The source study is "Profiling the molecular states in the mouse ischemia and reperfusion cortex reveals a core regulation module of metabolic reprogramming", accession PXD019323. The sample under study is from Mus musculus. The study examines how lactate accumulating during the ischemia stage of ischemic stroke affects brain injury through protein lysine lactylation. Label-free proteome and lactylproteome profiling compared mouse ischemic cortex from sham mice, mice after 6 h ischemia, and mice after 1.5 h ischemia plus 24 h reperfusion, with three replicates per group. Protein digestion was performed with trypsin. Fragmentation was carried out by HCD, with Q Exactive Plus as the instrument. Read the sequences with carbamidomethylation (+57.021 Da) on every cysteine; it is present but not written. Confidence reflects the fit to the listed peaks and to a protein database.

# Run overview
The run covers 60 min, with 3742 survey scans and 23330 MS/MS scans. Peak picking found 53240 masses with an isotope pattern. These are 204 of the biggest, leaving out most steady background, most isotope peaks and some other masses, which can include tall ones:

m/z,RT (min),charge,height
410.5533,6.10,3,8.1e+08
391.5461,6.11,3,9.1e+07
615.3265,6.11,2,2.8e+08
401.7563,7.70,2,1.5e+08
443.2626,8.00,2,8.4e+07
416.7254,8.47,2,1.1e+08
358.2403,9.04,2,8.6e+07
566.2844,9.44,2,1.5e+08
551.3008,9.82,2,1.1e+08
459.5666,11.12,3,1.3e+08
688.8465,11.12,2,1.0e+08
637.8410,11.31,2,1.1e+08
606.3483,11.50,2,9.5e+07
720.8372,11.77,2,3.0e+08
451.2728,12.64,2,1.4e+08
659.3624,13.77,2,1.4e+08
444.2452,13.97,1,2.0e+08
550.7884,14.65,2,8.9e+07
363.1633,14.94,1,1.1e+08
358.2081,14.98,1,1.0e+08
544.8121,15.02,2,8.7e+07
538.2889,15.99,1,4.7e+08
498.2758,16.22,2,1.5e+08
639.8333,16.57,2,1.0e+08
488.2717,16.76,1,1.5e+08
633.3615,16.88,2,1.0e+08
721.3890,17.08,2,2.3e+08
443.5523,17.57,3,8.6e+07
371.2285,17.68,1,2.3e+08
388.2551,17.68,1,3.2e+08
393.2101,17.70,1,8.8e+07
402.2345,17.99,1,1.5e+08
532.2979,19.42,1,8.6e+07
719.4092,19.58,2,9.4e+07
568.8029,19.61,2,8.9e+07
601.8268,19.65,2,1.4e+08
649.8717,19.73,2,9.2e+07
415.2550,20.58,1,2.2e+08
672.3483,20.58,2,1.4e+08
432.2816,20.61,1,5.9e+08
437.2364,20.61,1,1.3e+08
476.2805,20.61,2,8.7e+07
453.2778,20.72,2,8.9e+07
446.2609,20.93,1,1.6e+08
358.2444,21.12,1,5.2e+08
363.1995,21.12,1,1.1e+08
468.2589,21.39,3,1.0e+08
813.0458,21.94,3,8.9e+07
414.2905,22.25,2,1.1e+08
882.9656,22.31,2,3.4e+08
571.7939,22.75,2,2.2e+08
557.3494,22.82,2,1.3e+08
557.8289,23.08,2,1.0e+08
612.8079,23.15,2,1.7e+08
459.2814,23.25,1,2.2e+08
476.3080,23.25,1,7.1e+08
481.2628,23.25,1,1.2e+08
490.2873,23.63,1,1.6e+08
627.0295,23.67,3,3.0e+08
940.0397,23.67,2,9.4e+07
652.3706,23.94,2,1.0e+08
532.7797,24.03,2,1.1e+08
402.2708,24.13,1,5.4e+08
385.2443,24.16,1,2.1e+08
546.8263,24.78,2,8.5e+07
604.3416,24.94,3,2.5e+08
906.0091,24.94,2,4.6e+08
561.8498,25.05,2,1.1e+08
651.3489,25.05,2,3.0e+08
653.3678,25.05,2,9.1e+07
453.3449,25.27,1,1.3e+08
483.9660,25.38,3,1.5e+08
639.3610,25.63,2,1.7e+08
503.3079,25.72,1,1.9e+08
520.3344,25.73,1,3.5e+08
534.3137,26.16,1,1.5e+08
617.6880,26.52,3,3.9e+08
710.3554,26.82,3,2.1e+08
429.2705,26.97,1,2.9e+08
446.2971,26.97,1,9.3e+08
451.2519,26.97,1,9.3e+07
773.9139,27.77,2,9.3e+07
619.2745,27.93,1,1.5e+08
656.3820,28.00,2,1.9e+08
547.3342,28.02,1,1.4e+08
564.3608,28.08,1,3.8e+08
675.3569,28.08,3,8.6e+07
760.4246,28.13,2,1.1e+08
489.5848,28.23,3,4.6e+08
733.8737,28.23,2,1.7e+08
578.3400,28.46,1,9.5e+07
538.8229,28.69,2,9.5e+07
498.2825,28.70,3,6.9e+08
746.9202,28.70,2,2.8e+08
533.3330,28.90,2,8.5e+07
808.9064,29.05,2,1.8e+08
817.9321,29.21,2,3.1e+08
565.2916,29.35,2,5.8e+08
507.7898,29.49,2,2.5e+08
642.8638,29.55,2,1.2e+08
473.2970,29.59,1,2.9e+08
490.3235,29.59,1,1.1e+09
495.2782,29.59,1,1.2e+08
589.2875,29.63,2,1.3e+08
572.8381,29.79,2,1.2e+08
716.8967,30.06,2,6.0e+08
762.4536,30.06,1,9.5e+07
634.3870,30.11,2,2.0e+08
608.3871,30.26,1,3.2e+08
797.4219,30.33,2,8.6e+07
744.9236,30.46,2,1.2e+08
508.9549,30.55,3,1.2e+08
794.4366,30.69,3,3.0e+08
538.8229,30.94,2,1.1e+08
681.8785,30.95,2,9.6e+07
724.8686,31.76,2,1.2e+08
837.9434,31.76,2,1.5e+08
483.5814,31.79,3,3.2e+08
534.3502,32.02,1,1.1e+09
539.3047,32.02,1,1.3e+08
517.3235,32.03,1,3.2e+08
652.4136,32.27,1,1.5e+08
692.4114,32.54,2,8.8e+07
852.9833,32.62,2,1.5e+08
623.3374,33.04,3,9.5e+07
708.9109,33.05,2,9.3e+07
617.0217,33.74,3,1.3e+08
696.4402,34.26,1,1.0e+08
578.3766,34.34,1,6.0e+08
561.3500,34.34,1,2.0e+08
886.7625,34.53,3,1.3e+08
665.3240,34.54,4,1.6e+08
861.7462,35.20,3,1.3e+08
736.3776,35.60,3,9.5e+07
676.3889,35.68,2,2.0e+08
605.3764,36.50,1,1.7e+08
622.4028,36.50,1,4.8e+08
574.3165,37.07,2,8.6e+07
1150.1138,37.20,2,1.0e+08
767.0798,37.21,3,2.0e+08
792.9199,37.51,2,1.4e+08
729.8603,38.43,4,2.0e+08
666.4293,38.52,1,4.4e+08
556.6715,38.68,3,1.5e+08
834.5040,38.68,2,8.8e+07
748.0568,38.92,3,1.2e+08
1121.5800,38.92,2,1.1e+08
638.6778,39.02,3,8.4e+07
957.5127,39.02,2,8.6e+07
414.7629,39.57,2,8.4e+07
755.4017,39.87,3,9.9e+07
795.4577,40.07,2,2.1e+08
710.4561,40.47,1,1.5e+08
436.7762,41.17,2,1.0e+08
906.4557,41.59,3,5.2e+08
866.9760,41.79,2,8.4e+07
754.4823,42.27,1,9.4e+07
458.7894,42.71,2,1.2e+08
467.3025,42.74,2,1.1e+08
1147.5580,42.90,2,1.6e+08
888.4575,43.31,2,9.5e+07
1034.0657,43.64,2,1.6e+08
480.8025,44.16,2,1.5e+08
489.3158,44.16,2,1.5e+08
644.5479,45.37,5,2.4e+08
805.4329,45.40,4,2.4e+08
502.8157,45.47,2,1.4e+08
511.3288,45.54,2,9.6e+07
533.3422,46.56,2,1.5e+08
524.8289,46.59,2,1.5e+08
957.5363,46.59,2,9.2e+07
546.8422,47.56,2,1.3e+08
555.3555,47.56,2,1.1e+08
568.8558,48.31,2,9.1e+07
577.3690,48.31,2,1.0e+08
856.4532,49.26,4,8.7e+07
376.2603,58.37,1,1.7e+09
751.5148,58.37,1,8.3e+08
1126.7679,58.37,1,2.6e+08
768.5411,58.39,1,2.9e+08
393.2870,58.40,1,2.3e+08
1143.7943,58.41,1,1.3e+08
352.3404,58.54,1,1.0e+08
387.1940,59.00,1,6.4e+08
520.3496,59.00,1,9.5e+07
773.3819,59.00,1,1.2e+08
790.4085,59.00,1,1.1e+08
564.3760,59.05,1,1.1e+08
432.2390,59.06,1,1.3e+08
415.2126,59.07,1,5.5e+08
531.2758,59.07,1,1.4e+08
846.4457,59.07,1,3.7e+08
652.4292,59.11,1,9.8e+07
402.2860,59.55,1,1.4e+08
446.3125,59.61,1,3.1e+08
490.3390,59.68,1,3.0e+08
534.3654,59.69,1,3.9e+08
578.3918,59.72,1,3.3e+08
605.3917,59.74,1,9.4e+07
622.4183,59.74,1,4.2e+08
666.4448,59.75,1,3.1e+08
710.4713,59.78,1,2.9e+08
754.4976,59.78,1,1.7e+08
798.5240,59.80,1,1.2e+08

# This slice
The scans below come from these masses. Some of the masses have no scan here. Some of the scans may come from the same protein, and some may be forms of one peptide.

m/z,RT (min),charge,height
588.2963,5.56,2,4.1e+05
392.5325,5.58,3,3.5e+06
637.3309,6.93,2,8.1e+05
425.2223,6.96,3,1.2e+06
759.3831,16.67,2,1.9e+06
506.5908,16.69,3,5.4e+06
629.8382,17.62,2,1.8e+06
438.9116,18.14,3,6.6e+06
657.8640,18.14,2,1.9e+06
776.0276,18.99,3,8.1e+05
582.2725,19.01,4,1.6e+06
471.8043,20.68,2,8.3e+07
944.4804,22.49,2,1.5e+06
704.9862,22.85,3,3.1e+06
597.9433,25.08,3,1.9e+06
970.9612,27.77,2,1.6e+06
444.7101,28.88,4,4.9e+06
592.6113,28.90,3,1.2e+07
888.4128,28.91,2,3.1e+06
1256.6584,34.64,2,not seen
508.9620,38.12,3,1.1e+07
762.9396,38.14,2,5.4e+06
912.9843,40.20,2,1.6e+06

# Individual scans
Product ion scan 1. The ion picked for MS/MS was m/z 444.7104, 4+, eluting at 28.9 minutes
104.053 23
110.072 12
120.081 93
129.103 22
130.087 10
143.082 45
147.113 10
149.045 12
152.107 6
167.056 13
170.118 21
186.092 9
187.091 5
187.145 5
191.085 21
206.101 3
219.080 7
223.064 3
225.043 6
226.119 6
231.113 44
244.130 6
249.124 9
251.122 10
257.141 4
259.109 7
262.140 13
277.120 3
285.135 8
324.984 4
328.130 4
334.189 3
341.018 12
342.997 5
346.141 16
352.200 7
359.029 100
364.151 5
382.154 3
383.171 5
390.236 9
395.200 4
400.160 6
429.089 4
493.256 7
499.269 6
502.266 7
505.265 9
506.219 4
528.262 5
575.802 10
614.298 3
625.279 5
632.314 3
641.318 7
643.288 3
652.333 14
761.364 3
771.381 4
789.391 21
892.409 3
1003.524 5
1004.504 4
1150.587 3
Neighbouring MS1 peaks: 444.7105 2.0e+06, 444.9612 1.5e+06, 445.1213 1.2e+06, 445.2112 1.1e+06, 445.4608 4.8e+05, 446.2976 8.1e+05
Ion assignments:
* 104.053 = imm M
* 110.072 = imm H
* 120.081 = imm F
* 129.103 = y1-H2O
* 130.087 = y1-NH3
* 147.113 = y1
* 191.085 = SM-CO internal
* 219.080 = SM internal
* 244.130 = y2-H2O
* 249.124 = a2
* 257.141 = HF-CO internal
* 259.109 = b2-H2O
* 262.140 = y2
* 277.120 = b2
* 285.135 = HF internal
* 346.141 = b3-H2O
* 352.200 = K[hydroxyisobutyryl]H internal
* 364.151 = b3
* 390.236 = y3
* 395.200 = y6++
* 400.160 = HFD internal
* 493.256 = y7-H2O++
* 499.269 = FK[hydroxyisobutyryl]H internal
* 502.266 = y7++
* 505.265 = y4
* 528.262 = HFDK internal
* 575.802 = y8++
* 614.298 = K[hydroxyisobutyryl]HFD internal
* 632.314 = y9-H2O++
* 641.318 = y9++
* 652.333 = y5
* 771.381 = y6-H2O
* 789.391 = y6
* 1003.524 = y7
* 1150.587 = y8
Rank 1: EFSMMFK[hydroxyisobutyryl]HFDKDK
Estimated confidence: highly likely
Protein: Spectrin alpha chain, non-erythrocytic 1 (Sptan1, P16546)

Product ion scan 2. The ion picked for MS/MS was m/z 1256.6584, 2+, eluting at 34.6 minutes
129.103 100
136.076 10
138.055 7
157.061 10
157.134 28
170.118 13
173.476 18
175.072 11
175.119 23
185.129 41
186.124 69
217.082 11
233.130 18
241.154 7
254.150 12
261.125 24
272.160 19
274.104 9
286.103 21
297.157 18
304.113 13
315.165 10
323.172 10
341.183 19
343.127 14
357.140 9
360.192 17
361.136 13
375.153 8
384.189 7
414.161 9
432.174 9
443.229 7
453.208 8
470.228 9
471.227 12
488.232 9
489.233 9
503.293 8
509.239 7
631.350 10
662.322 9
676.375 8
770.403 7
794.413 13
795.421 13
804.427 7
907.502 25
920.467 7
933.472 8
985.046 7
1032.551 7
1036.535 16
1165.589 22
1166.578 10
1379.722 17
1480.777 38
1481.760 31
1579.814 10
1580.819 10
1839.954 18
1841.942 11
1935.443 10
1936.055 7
Ion assignments:
* 136.076 = imm Y
* 157.134 = a2
* 175.119 = y1
* 185.129 = b2
* 254.150 = b3-H2O
* 272.160 = b3
* 274.104 = SEG internal
* 286.103 = SSE-H2O internal
* 297.157 = EGK-H2O internal
* 304.113 = SSE internal
* 315.165 = EGK internal
* 341.183 = b4-H2O
* 360.192 = PYV internal
* 361.136 = SSEG internal
* 470.228 = b5-H2O
* 488.232 = b5
* 503.293 = y4
* 631.350 = y5
* 770.403 = b8
* 794.413 = y6
* 795.421 = y6 isotope
* 907.502 = y7
* 920.467 = y14++
* 933.472 = b9
* 1032.551 = b10
* 1036.535 = y8
* 1165.589 = y9
* 1379.722 = y10
* 1480.777 = y11
* 1579.814 = y12
* 1580.819 = y12 isotope
* 1839.954 = y14
Rank 1: ALSSEGKPYVTK[hydroxyisobutyryl]EELYQNLTR
Estimated confidence: highly likely
Protein: Spectrin alpha chain, non-erythrocytic 1 (Sptan1, P16546)

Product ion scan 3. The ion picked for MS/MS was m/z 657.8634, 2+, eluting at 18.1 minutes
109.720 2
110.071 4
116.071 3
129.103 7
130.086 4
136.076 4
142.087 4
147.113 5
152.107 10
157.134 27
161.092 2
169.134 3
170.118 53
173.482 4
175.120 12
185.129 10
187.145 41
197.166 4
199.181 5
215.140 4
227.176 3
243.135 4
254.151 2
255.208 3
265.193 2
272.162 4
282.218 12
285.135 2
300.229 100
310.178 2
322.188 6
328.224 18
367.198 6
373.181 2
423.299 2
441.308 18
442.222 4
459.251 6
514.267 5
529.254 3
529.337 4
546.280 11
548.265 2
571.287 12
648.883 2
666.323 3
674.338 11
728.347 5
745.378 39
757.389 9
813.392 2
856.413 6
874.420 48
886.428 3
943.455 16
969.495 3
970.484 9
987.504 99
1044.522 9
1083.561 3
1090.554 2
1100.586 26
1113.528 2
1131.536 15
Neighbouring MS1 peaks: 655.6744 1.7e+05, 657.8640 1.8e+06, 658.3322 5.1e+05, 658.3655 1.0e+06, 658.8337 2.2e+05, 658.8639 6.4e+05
Ion assignments:
* 110.071 = imm H
* 175.120 = y1
* 187.145 = a1
* 199.181 = LL-CO internal
* 215.140 = LE-CO internal
* 227.176 = LL internal
* 243.135 = LE internal
* 285.135 = HF internal
* 300.229 = a2
* 322.188 = y2
* 328.224 = b2
* 423.299 = b3-H2O
* 441.308 = b3
* 442.222 = y3-NH3
* 459.251 = y3
* 529.254 = y4-NH3
* 546.280 = y4
* 674.338 = y5
* 728.347 = y6-NH3
* 745.378 = y6
* 856.413 = y7-H2O
* 874.420 = y7
* 969.495 = y8-H2O
* 970.484 = y8-NH3
* 987.504 = y8
* 1083.561 = y9-NH3
* 1100.586 = y9
Rank 1: K[hydroxyisobutyryl]LLEAQSHFR
Estimated confidence: highly likely
Protein: Spectrin alpha chain, non-erythrocytic 1 (Sptan1, P16546)

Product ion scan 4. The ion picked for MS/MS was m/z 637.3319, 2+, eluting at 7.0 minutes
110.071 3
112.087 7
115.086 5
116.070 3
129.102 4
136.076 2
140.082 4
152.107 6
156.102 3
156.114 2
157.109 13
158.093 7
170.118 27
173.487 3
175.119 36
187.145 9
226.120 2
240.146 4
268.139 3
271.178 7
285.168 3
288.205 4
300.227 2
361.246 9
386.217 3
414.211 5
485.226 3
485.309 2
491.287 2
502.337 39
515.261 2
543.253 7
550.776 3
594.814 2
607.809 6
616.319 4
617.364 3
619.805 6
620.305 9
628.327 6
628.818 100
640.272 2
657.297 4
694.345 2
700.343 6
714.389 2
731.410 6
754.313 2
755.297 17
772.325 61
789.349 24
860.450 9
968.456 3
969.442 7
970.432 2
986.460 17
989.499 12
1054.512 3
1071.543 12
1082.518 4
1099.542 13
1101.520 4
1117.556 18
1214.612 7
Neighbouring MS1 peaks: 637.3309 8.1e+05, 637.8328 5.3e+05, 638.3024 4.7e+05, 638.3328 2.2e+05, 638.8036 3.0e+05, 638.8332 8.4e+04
Ion assignments:
* 112.087 = imm R-NH3
* 157.109 = y1-H2O
* 158.093 = y1-NH3
* 175.119 = y1
* 268.139 = b2-NH3
* 271.178 = y2-NH3
* 285.168 = b2
* 288.205 = y2
* 386.217 = a3
* 414.211 = b3
* 485.309 = y3-NH3
* 502.337 = y3
* 515.261 = a4
* 543.253 = b4
* 617.364 = y4
* 628.327 = precursor-H2O++
* 628.818 = precursor-NH3++
* 640.272 = b5-NH3
* 657.297 = b5
* 731.410 = y5
* 754.313 = b6-H2O
* 755.297 = b6-NH3
* 772.325 = b6
* 860.450 = y6
* 968.456 = b7-H2O
* 986.460 = b7
* 989.499 = y7
* 1071.543 = a8
* 1082.518 = b8-NH3
* 1099.542 = b8
* 1117.556 = y8
Rank 1: RQEENDK[hydroxyisobutyryl]LR
Estimated confidence: highly likely
Protein: Spectrin alpha chain, non-erythrocytic 1 (Sptan1, P16546)

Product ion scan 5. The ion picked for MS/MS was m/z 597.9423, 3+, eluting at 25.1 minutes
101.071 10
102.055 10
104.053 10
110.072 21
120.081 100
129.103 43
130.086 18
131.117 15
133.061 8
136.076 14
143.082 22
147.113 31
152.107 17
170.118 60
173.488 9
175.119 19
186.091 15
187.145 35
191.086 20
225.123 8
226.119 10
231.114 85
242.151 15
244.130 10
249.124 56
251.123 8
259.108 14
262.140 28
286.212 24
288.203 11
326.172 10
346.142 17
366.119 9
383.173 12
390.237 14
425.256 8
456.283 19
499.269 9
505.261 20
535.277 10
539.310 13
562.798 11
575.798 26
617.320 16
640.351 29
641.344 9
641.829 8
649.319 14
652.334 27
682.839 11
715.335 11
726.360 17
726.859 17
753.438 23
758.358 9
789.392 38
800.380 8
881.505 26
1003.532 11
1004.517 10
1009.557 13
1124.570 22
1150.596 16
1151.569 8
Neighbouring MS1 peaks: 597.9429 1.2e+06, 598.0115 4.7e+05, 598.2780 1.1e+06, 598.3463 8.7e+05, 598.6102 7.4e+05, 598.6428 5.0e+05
Compared with scan 1, the neutral mass is about 15.99 Da heavier. Recurring here: that scan's y2, y3, y4, y5, y6, y7, y8 and y8++. Moved by the same mass, divided by the ion's charge: that scan's y9++ to 649.319.
Ion assignments:
* 102.055 = a1
* 104.053 = imm M
* 110.072 = imm H
* 120.081 = imm F
* 129.103 = y1-H2O
* 130.086 = y1-NH3
* 147.113 = y1
* 244.130 = y2-H2O
* 249.124 = a2
* 259.108 = b2-H2O
* 262.140 = y2
* 346.142 = b3-H2O
* 366.119 = SMM[Oxidation] internal
* 390.237 = y3
* 499.269 = FK[hydroxyisobutyryl]H internal
* 505.261 = y4
* 575.798 = y8++
* 617.320 = y9-CH4SO++
* 649.319 = y9++
* 652.334 = y5
* 726.360 = y11-CH4SO++
* 726.859 = y11-CH4SO++ isotope
* 758.358 = y11++
* 789.392 = y6
* 1003.532 = y7
* 1150.596 = y8
Rank 1: EFSMM[Oxidation]FK[hydroxyisobutyryl]HFDKDK
Estimated confidence: highly likely
Protein: Spectrin alpha chain, non-erythrocytic 1 (Sptan1, P16546)

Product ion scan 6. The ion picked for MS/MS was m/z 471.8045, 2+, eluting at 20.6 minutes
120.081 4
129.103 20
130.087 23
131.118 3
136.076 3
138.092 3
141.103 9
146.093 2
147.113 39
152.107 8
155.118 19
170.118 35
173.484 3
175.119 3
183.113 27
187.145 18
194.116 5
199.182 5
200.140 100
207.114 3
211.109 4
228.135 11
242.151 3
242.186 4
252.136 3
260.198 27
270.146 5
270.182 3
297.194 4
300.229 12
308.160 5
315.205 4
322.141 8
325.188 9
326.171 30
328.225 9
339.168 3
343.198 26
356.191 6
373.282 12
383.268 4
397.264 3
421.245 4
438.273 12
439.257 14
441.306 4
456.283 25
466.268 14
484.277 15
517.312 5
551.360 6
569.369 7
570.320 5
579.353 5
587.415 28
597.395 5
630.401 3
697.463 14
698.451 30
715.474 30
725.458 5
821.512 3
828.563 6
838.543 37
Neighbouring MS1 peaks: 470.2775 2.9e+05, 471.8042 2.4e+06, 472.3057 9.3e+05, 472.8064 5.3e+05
Ion assignments:
* 129.103 = y1-H2O
* 130.087 = y1-NH3
* 147.113 = y1
* 200.140 = a2
* 211.109 = b2-NH3
* 228.135 = b2
* 242.151 = LQ internal
* 242.186 = y2-H2O
* 260.198 = y2
* 300.229 = K[hydroxyisobutyryl]I-CO internal
* 315.205 = QK[hydroxyisobutyryl]-CO internal
* 328.225 = K[hydroxyisobutyryl]I internal
* 339.168 = b3-NH3
* 343.198 = QK[hydroxyisobutyryl] internal
* 356.191 = b3
* 373.282 = y3
* 441.306 = K[hydroxyisobutyryl]II internal
* 456.283 = LQK[hydroxyisobutyryl] internal
* 569.369 = LQK[hydroxyisobutyryl]I internal
* 587.415 = y4
* 698.451 = y5-NH3
* 715.474 = y5
* 828.563 = y6
Rank 1: NLQK[hydroxyisobutyryl]IIK
Estimated confidence: highly likely
Protein: Spectrin alpha chain, non-erythrocytic 1 (Sptan1, P16546)

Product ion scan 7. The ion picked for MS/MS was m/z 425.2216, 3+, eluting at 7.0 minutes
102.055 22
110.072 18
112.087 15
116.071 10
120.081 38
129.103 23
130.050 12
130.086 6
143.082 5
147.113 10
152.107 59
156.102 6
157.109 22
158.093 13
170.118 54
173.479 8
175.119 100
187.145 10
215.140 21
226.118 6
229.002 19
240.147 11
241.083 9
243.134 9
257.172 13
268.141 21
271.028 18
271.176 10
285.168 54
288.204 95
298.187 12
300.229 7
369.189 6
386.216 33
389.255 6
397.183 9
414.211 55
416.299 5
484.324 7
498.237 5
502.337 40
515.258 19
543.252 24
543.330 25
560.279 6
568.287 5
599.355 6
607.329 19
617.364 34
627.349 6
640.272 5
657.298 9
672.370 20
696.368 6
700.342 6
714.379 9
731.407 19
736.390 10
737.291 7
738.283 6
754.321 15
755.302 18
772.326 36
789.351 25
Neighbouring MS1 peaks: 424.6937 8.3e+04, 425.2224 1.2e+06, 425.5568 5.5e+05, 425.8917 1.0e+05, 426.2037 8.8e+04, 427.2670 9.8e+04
The same neutral mass as scan 4, in a different charge state and at about the same time. The peaks in common include scan 4's b4, b5, b6, y1, y2, y3, y4 and y5.
Ion assignments:
* 102.055 = imm E
* 112.087 = imm R-NH3
* 157.109 = y1-H2O
* 158.093 = y1-NH3
* 175.119 = y1
* 257.172 = a2
* 268.141 = b2-NH3
* 271.176 = y2-NH3
* 285.168 = b2
* 288.204 = y2
* 386.216 = a3
* 397.183 = b3-NH3
* 414.211 = b3
* 484.324 = y3-H2O
* 502.337 = y3
* 515.258 = a4
* 543.252 = b4
* 599.355 = y4-H2O
* 617.364 = y4
* 640.272 = b5-NH3
* 657.298 = b5
* 714.379 = y5-NH3
* 731.407 = y5
* 754.321 = b6-H2O
* 755.302 = b6-NH3
* 772.326 = b6
Rank 1: RQEENDK[hydroxyisobutyryl]LR
Estimated confidence: highly likely
Protein: Spectrin alpha chain, non-erythrocytic 1 (Sptan1, P16546)

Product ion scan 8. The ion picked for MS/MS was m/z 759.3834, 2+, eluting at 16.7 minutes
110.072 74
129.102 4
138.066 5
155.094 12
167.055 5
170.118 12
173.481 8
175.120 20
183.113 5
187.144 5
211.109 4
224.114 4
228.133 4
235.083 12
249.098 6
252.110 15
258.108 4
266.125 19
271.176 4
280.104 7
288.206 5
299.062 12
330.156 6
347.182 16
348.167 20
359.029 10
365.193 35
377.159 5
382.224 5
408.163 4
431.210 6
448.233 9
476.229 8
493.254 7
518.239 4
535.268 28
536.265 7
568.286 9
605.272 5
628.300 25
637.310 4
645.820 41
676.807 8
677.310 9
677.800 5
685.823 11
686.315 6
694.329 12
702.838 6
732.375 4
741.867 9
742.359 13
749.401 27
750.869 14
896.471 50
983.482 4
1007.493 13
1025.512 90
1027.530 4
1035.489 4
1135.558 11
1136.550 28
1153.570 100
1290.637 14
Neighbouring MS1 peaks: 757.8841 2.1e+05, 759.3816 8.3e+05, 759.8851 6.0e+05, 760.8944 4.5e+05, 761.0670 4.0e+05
Ion assignments:
* 110.072 = imm H
* 175.120 = y1
* 211.109 = b2-NH3
* 224.114 = NH-CO internal
* 228.133 = b2
* 252.110 = NH internal
* 258.108 = QE internal
* 266.125 = HQ internal
* 271.176 = y2-NH3
* 288.206 = y2
* 347.182 = b3-H2O
* 348.167 = b3-NH3
* 365.193 = b3
* 431.210 = y3-NH3
* 448.233 = y3
* 476.229 = b4-NH3
* 493.254 = b4
* 518.239 = y4-NH3
* 535.268 = y4
* 568.286 = y8-H2O++
* 605.272 = b5-NH3
* 637.310 = y9-NH3++
* 645.820 = y9++
* 694.329 = y10-NH3++
* 702.838 = y10++
* 732.375 = y5-NH3
* 749.401 = y5
* 750.869 = precursor-NH3++
* 896.471 = y6
* 1007.493 = y7-H2O
* 1025.512 = y7
* 1135.558 = y8-H2O
* 1136.550 = y8-NH3
* 1153.570 = y8
* 1290.637 = y9
Rank 1: LNHQEFK[hydroxyisobutyryl]SCLR
Estimated confidence: highly likely
Protein: Spectrin alpha chain, non-erythrocytic 1 (Sptan1, P16546)

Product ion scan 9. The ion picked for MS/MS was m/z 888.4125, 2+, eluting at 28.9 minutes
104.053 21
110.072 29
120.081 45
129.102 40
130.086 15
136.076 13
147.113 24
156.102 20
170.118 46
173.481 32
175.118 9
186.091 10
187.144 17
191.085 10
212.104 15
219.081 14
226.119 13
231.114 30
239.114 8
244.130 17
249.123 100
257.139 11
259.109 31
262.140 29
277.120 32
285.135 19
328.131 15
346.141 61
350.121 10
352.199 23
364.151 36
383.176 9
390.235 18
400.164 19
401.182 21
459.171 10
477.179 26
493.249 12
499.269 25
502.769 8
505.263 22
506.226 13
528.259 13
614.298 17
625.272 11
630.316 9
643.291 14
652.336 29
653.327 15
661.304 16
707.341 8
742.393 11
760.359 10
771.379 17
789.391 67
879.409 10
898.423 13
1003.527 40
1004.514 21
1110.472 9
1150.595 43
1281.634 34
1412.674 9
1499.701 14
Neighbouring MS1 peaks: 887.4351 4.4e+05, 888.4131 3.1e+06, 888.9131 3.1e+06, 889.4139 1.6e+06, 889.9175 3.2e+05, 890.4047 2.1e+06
The same neutral mass as scan 1, in a different charge state and at about the same time. Recurring here: scan 1's y1, y2, y3, y4, y5, y6, y7 and y8.
Ion assignments:
* 104.053 = imm M
* 110.072 = imm H
* 120.081 = imm F
* 129.102 = y1-H2O
* 130.086 = y1-NH3
* 147.113 = y1
* 191.085 = SM-CO internal
* 219.081 = SM internal
* 244.130 = y2-H2O
* 249.123 = a2
* 257.139 = HF-CO internal
* 259.109 = b2-H2O
* 262.140 = y2
* 277.120 = b2
* 285.135 = HF internal
* 346.141 = b3-H2O
* 350.121 = SMM internal
* 352.199 = K[hydroxyisobutyryl]H internal
* 364.151 = b3
* 390.235 = y3
* 400.164 = HFD internal
* 477.179 = b4-H2O
* 493.249 = MFK[hydroxyisobutyryl] internal
* 499.269 = FK[hydroxyisobutyryl]H internal
* 505.263 = y4
* 506.226 = FDKD internal
* 528.259 = HFDK internal
* 614.298 = K[hydroxyisobutyryl]HFD internal
* 652.336 = y5
* 771.379 = y6-H2O
* 789.391 = y6
* 879.409 = precursor-H2O++
* 1003.527 = y7
* 1150.595 = y8
* 1281.634 = y9
* 1412.674 = y10
* 1499.701 = y11
Rank 1: EFSMMFK[hydroxyisobutyryl]HFDKDK
Estimated confidence: highly likely
Protein: Spectrin alpha chain, non-erythrocytic 1 (Sptan1, P16546)

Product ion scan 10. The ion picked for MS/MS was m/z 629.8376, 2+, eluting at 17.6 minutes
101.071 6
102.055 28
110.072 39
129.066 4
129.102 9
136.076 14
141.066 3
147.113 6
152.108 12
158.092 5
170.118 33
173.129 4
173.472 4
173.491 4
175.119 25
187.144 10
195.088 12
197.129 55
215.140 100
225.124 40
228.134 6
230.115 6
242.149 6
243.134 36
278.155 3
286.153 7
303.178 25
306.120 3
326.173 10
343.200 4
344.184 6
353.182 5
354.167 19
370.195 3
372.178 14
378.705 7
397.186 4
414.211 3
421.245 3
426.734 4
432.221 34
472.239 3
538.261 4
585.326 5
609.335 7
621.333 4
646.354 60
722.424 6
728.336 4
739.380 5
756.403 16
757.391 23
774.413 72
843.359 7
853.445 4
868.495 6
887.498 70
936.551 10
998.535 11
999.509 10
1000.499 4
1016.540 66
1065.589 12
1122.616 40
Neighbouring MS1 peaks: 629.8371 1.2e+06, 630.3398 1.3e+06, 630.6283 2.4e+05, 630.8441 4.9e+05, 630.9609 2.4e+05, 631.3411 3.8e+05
Ion assignments:
* 101.071 = imm Q
* 102.055 = a1
* 158.092 = y1-NH3
* 175.119 = y1
* 215.140 = a2
* 225.124 = b2-H2O
* 242.149 = LQ internal
* 243.134 = b2
* 286.153 = y2-NH3
* 303.178 = y2
* 343.200 = QK[hydroxyisobutyryl] internal
* 344.184 = a3
* 354.167 = b3-H2O
* 372.178 = b3
* 378.705 = y5-H2O++
* 414.211 = y3-H2O
* 432.221 = y3
* 472.239 = QK[hydroxyisobutyryl]E internal
* 585.326 = ELQK[hydroxyisobutyryl] internal
* 646.354 = y4
* 756.403 = y5-H2O
* 757.391 = y5-NH3
* 774.413 = y5
* 887.498 = y6
* 998.535 = y7-H2O
* 999.509 = y7-NH3
* 1016.540 = y7
Rank 1: ELELQK[hydroxyisobutyryl]EQR
Estimated confidence: highly likely
Protein: Spectrin alpha chain, non-erythrocytic 1 (Sptan1, P16546)

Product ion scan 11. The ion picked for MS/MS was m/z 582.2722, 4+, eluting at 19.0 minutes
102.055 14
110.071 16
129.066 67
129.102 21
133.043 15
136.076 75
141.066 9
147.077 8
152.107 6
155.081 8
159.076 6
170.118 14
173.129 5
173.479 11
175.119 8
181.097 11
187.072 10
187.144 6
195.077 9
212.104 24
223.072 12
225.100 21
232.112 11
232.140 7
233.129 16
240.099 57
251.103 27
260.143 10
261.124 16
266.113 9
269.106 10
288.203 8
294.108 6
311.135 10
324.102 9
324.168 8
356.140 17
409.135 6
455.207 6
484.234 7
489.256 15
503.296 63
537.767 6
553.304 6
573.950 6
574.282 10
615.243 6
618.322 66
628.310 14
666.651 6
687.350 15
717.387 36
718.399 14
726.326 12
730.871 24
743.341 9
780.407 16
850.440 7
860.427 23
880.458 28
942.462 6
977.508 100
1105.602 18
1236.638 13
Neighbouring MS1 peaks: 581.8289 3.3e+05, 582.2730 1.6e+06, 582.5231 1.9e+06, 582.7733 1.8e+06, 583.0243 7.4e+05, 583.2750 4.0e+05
Ion assignments:
* 102.055 = a1
* 110.071 = imm H
* 133.043 = imm C(cam)
* 136.076 = imm Y
* 159.076 = AD-CO internal
* 175.119 = y1
* 187.072 = AD internal
* 225.100 = SH internal
* 232.140 = y2
* 233.129 = PY-CO internal
* 240.099 = b2-H2O
* 260.143 = MK internal
* 261.124 = PY internal
* 269.106 = HM internal
* 311.135 = b3-H2O
* 324.102 = YC internal
* 324.168 = VSH internal
* 356.140 = SHM internal
* 455.207 = VSHM internal
* 484.234 = SHMK internal
* 489.256 = y8++
* 503.296 = y4
* 553.304 = y9++
* 573.950 = y14+++
* 574.282 = y14+++ isotope
* 618.322 = y5
* 628.310 = y15+++
* 666.651 = y16+++
* 687.350 = y11++
* 717.387 = y6
* 730.871 = y12++
* 780.407 = y13++
* 860.427 = y14++
* 880.458 = y7
* 977.508 = y8
* 1105.602 = y9
* 1236.638 = y10
Rank 1: EQADYCVSHMKPYVDGK[hydroxyisobutyryl]GR
Estimated confidence: highly likely
Protein: Spectrin alpha chain, non-erythrocytic 1 (Sptan1, P16546)

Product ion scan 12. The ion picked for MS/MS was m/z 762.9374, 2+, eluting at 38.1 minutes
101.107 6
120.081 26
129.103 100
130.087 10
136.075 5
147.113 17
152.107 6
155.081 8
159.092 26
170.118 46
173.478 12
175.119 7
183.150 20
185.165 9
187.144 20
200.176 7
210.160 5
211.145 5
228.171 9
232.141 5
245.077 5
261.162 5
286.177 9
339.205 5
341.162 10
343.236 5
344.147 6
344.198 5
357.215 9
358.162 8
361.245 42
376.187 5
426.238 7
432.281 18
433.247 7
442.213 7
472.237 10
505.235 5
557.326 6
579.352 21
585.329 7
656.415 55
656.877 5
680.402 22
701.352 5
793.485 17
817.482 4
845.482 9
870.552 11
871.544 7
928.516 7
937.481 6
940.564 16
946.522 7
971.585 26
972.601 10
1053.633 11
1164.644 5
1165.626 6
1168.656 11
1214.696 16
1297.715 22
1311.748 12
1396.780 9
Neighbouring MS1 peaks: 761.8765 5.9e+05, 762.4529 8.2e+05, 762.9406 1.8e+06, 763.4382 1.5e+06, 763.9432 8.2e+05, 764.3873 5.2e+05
Ion assignments:
* 101.107 = a1
* 120.081 = imm F
* 129.103 = y1-H2O
* 130.087 = y1-NH3
* 147.113 = y1
* 200.176 = a2
* 210.160 = b2-H2O
* 211.145 = b2-NH3
* 228.171 = b2
* 339.205 = b3-H2O
* 343.236 = y2-H2O
* 344.147 = VED internal
* 357.215 = b3
* 358.162 = EDL internal
* 361.245 = y2
* 376.187 = DLF internal
* 432.281 = y3
* 433.247 = FAK[hydroxyisobutyryl] internal
* 472.237 = b4
* 505.235 = EDLF internal
* 579.352 = y4
* 585.329 = b5
* 680.402 = y5
* 793.485 = y6
* 817.482 = a7
* 845.482 = b7
* 928.516 = b8-H2O
* 940.564 = y7
* 946.522 = b8
* 1053.633 = y8
* 1164.644 = b10
* 1168.656 = y9
* 1297.715 = y10
* 1396.780 = y11
Rank 1: KVEDLFLTFAK[hydroxyisobutyryl]K
Estimated confidence: highly likely
Protein: Spectrin alpha chain, non-erythrocytic 1 (Sptan1, P16546)

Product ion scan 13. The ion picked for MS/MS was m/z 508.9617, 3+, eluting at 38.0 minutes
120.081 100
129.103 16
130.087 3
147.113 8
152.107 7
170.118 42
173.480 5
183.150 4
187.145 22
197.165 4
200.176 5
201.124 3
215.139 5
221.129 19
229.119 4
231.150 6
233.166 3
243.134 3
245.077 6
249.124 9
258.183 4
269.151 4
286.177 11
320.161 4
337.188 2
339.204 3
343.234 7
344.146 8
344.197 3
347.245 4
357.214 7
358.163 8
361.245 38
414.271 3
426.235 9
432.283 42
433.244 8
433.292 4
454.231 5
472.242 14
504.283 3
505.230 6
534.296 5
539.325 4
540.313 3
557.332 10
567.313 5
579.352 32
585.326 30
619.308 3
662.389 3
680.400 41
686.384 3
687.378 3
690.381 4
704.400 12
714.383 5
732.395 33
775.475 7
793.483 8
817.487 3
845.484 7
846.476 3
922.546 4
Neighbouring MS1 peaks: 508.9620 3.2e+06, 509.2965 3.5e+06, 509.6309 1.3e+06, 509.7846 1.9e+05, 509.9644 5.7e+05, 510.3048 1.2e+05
Same neutral mass as scan 12, at another charge and at about the same time. Recurring here: scan 12's b5, b7, y1, y2, y3, y4, y5 and y6.
Ion assignments:
* 120.081 = imm F
* 129.103 = y1-H2O
* 130.087 = y1-NH3
* 147.113 = y1
* 187.145 = LT-CO internal
* 200.176 = a2
* 201.124 = VE-CO internal
* 215.139 = LT internal
* 221.129 = TF-CO internal
* 229.119 = VE internal
* 245.077 = ED internal
* 249.124 = TF internal
* 258.183 = AK[hydroxyisobutyryl]-CO internal
* 286.177 = AK[hydroxyisobutyryl] internal
* 320.161 = TFA internal
* 339.204 = b3-H2O
* 343.234 = y2-H2O
* 344.146 = VED internal
* 357.214 = b3
* 358.163 = EDL internal
* 361.245 = y2
* 414.271 = y3-H2O
* 432.283 = y3
* 433.244 = y10+++
* 454.231 = b4-H2O
* 472.242 = b4
* 505.230 = EDLF internal
* 534.296 = TFAK[hydroxyisobutyryl] internal
* 557.332 = a5
* 567.313 = b5-H2O
* 579.352 = y4
* 585.326 = b5
* 662.389 = y5-H2O
* 680.400 = y5
* 690.381 = y11-NH3++
* 704.400 = a6
* 714.383 = b6-H2O
* 732.395 = b6
* 775.475 = y6-H2O
* 793.483 = y6
* 817.487 = a7
* 845.484 = b7
* 922.546 = y7-H2O
Rank 1: KVEDLFLTFAK[hydroxyisobutyryl]K
Estimated confidence: highly likely
Protein: Spectrin alpha chain, non-erythrocytic 1 (Sptan1, P16546)

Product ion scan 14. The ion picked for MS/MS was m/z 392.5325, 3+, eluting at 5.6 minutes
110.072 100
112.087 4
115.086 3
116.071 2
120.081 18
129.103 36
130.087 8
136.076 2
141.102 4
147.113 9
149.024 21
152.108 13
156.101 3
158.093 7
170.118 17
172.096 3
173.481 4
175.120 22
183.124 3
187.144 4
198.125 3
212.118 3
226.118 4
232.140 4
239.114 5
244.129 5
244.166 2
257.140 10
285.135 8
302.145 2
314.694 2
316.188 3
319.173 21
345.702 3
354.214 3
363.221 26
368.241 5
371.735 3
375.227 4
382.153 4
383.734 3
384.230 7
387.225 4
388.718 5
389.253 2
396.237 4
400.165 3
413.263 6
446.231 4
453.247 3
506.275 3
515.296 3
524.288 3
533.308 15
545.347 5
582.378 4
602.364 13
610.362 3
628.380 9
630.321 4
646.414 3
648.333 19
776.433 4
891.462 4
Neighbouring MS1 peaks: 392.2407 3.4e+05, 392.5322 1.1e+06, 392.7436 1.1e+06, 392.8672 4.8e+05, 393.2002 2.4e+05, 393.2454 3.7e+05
Ion assignments:
* 110.072 = imm H
* 112.087 = imm R-NH3
* 120.081 = imm F
* 158.093 = y1-NH3
* 175.120 = y1
* 232.140 = y2
* 244.129 = DK internal
* 257.140 = a2
* 285.135 = b2
* 302.145 = y3-NH3
* 319.173 = y3
* 382.153 = b3-H2O
* 388.718 = y6++
* 400.165 = b3
* 446.231 = y7++
* 515.296 = y4-H2O
* 533.308 = y4
* 630.321 = y5-H2O
* 648.333 = y5
* 776.433 = y6
* 891.462 = y7
Rank 1: HFDKDK[hydroxyisobutyryl]SGR
Estimated confidence: highly likely
Protein: Spectrin alpha chain, non-erythrocytic 1 (Sptan1, P16546)

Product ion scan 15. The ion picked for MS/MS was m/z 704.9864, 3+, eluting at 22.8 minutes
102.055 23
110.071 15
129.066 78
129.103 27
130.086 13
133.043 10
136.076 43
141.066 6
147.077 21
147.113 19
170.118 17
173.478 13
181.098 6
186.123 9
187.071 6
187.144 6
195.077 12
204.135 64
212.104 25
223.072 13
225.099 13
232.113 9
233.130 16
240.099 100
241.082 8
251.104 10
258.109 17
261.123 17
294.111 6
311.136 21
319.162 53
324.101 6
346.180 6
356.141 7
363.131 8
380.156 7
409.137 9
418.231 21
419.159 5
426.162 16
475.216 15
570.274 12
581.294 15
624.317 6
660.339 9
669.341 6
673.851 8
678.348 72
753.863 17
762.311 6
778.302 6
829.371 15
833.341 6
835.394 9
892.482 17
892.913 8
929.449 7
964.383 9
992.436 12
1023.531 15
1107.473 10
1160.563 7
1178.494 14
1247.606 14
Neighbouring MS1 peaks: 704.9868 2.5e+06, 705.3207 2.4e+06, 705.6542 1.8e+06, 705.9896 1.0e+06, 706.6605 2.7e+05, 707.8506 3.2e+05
Relative to scan 11, this peptide measures about 213.12 Da lighter. Shifted by that mass, divided by the ion's charge: that scan's y9 to 892.482 (y7 here), y10 to 1023.531 (y8 here), y12++ to 624.317 (y10++ here), y13++ to 673.851 (y11++ here), y14++ to 753.863 (y12++ here).
Ion assignments:
* 102.055 = a1
* 110.071 = imm H
* 129.103 = y1-H2O
* 130.086 = y1-NH3
* 133.043 = imm C(cam)
* 136.076 = imm Y
* 147.113 = y1
* 186.123 = y2-H2O
* 187.071 = AD internal
* 204.135 = y2
* 225.099 = SH internal
* 233.130 = PY-CO internal
* 240.099 = b2-H2O
* 241.082 = b2-NH3
* 258.109 = b2
* 261.123 = PY internal
* 311.136 = b3-H2O
* 319.162 = y3
* 324.101 = YC internal
* 346.180 = MK[hydroxyisobutyryl] internal
* 356.141 = SHM internal
* 418.231 = y4
* 426.162 = b4-H2O
* 570.274 = SHMK[hydroxyisobutyryl] internal
* 581.294 = y5
* 624.317 = y10++
* 660.339 = y6-H2O
* 673.851 = y11++
* 678.348 = y6
* 753.863 = y12++
* 835.394 = y13++
* 892.482 = y7
* 892.913 = y14++
* 1023.531 = y8
* 1160.563 = y9
* 1247.606 = y10
Rank 1: EQADYCVSHMK[hydroxyisobutyryl]PYVDGK
Estimated confidence: highly likely
Protein: Spectrin alpha chain, non-erythrocytic 1 (Sptan1, P16546)

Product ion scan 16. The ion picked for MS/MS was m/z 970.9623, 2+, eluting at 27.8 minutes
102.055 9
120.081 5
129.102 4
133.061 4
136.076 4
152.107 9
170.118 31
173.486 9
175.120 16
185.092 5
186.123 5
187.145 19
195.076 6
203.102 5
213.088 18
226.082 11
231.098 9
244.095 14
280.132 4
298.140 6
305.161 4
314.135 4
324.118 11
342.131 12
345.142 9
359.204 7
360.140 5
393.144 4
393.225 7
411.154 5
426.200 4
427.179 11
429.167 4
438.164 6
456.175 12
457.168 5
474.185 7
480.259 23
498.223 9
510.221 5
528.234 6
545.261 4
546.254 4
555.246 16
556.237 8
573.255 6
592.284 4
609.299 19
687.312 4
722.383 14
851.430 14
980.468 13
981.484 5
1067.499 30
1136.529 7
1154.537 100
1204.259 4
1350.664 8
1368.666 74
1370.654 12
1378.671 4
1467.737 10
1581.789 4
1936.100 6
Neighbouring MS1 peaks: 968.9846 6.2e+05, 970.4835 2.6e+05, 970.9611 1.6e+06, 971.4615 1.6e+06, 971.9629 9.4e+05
Ion assignments:
* 102.055 = a1
* 120.081 = imm F
* 175.120 = y1
* 203.102 = a2
* 213.088 = b2-H2O
* 226.082 = EN-H2O internal
* 231.098 = b2
* 244.095 = EN internal
* 305.161 = y2-NH3
* 342.131 = b3-H2O
* 345.142 = TEN internal
* 360.140 = b3
* 393.225 = y3
* 456.175 = b4-H2O
* 474.185 = b4
* 480.259 = y4
* 545.261 = a5
* 555.246 = b5-H2O
* 573.255 = b5
* 609.299 = y5
* 722.383 = y6
* 851.430 = y7
* 980.468 = y8
* 1067.499 = y9
* 1136.529 = y10-H2O
* 1154.537 = y10
* 1350.664 = y11-H2O
* 1368.666 = y11
* 1467.737 = y12
* 1581.789 = y13
Rank 1: ETENVK[hydroxyisobutyryl]SSEEIESAFR
Estimated confidence: highly likely
Protein: Spectrin alpha chain, non-erythrocytic 1 (Sptan1, P16546)

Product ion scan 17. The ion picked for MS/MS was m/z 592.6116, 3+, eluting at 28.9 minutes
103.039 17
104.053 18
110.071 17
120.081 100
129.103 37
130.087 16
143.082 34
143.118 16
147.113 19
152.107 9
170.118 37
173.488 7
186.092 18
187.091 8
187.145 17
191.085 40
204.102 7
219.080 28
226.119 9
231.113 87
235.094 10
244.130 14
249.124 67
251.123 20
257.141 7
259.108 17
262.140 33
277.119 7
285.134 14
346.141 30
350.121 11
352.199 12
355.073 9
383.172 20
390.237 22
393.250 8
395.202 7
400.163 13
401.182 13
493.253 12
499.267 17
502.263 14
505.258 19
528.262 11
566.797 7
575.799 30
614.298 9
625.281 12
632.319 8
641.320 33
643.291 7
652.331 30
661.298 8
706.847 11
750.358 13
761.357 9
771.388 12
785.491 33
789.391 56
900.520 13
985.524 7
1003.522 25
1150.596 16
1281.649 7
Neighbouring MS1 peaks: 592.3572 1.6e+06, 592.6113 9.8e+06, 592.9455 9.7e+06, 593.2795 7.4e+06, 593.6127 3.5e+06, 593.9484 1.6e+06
The same neutral mass as scan 1, at another charge and at about the same time. The peaks in common include scan 1's y5, y6, y6++, y7, y7++, y8, y8++ and y9++.
Ion assignments:
* 104.053 = imm M
* 110.071 = imm H
* 120.081 = imm F
* 129.103 = y1-H2O
* 130.087 = y1-NH3
* 147.113 = y1
* 191.085 = SM-CO internal
* 219.080 = SM internal
* 244.130 = y2-H2O
* 249.124 = a2
* 257.141 = HF-CO internal
* 259.108 = b2-H2O
* 262.140 = y2
* 277.119 = b2
* 285.134 = HF internal
* 346.141 = b3-H2O
* 350.121 = SMM internal
* 352.199 = K[hydroxyisobutyryl]H internal
* 390.237 = y3
* 395.202 = y6++
* 400.163 = HFD internal
* 493.253 = y7-H2O++
* 499.267 = FK[hydroxyisobutyryl]H internal
* 502.263 = y7++
* 505.258 = y4
* 566.797 = y8-H2O++
* 575.799 = y8++
* 614.298 = K[hydroxyisobutyryl]HFD internal
* 632.319 = y9-H2O++
* 641.320 = y9++
* 652.331 = y5
* 706.847 = y10++
* 750.358 = y11++
* 771.388 = y6-H2O
* 789.391 = y6
* 985.524 = y7-H2O
* 1003.522 = y7
* 1150.596 = y8
Rank 1: EFSMMFK[hydroxyisobutyryl]HFDKDK
Estimated confidence: highly likely
Protein: Spectrin alpha chain, non-erythrocytic 1 (Sptan1, P16546)

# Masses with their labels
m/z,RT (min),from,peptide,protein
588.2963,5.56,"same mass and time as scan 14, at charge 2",HFDKDK[hydroxyisobutyryl]SGR,Sptan1
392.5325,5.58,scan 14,HFDKDK[hydroxyisobutyryl]SGR,Sptan1
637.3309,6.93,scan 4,RQEENDK[hydroxyisobutyryl]LR,Sptan1
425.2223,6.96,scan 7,RQEENDK[hydroxyisobutyryl]LR,Sptan1
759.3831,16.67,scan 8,LNHQEFK[hydroxyisobutyryl]SCLR,Sptan1
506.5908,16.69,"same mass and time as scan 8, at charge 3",LNHQEFK[hydroxyisobutyryl]SCLR,Sptan1
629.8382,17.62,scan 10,ELELQK[hydroxyisobutyryl]EQR,Sptan1
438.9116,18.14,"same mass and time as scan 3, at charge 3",K[hydroxyisobutyryl]LLEAQSHFR,Sptan1
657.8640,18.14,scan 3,K[hydroxyisobutyryl]LLEAQSHFR,Sptan1
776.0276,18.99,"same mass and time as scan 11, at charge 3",EQADYCVSHMKPYVDGK[hydroxyisobutyryl]GR,Sptan1
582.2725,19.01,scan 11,EQADYCVSHMKPYVDGK[hydroxyisobutyryl]GR,Sptan1
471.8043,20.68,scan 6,NLQK[hydroxyisobutyryl]IIK,Sptan1
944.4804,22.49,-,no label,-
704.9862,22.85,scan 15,EQADYCVSHMK[hydroxyisobutyryl]PYVDGK,Sptan1
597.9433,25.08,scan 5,EFSMM[Oxidation]FK[hydroxyisobutyryl]HFDKDK,Sptan1
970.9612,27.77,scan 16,ETENVK[hydroxyisobutyryl]SSEEIESAFR,Sptan1
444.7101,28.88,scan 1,EFSMMFK[hydroxyisobutyryl]HFDKDK,Sptan1
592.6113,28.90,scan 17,EFSMMFK[hydroxyisobutyryl]HFDKDK,Sptan1
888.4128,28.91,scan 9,EFSMMFK[hydroxyisobutyryl]HFDKDK,Sptan1
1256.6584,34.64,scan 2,ALSSEGKPYVTK[hydroxyisobutyryl]EELYQNLTR,Sptan1
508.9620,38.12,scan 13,KVEDLFLTFAK[hydroxyisobutyryl]K,Sptan1
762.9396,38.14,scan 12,KVEDLFLTFAK[hydroxyisobutyryl]K,Sptan1
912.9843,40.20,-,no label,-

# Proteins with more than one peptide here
- Scans 1, 2, 3, 4, 5, 6, 7, 8, 9, 10, 11, 12, 13, 14, 15, 16 and 17: 12 peptides of Spectrin alpha chain, non-erythrocytic 1 (Sptan1, P16546). These scans cover residues 2078-2099, 2181-2187, 2190-2207, 2327-2353 and 2399-2454 of its 2472 residues.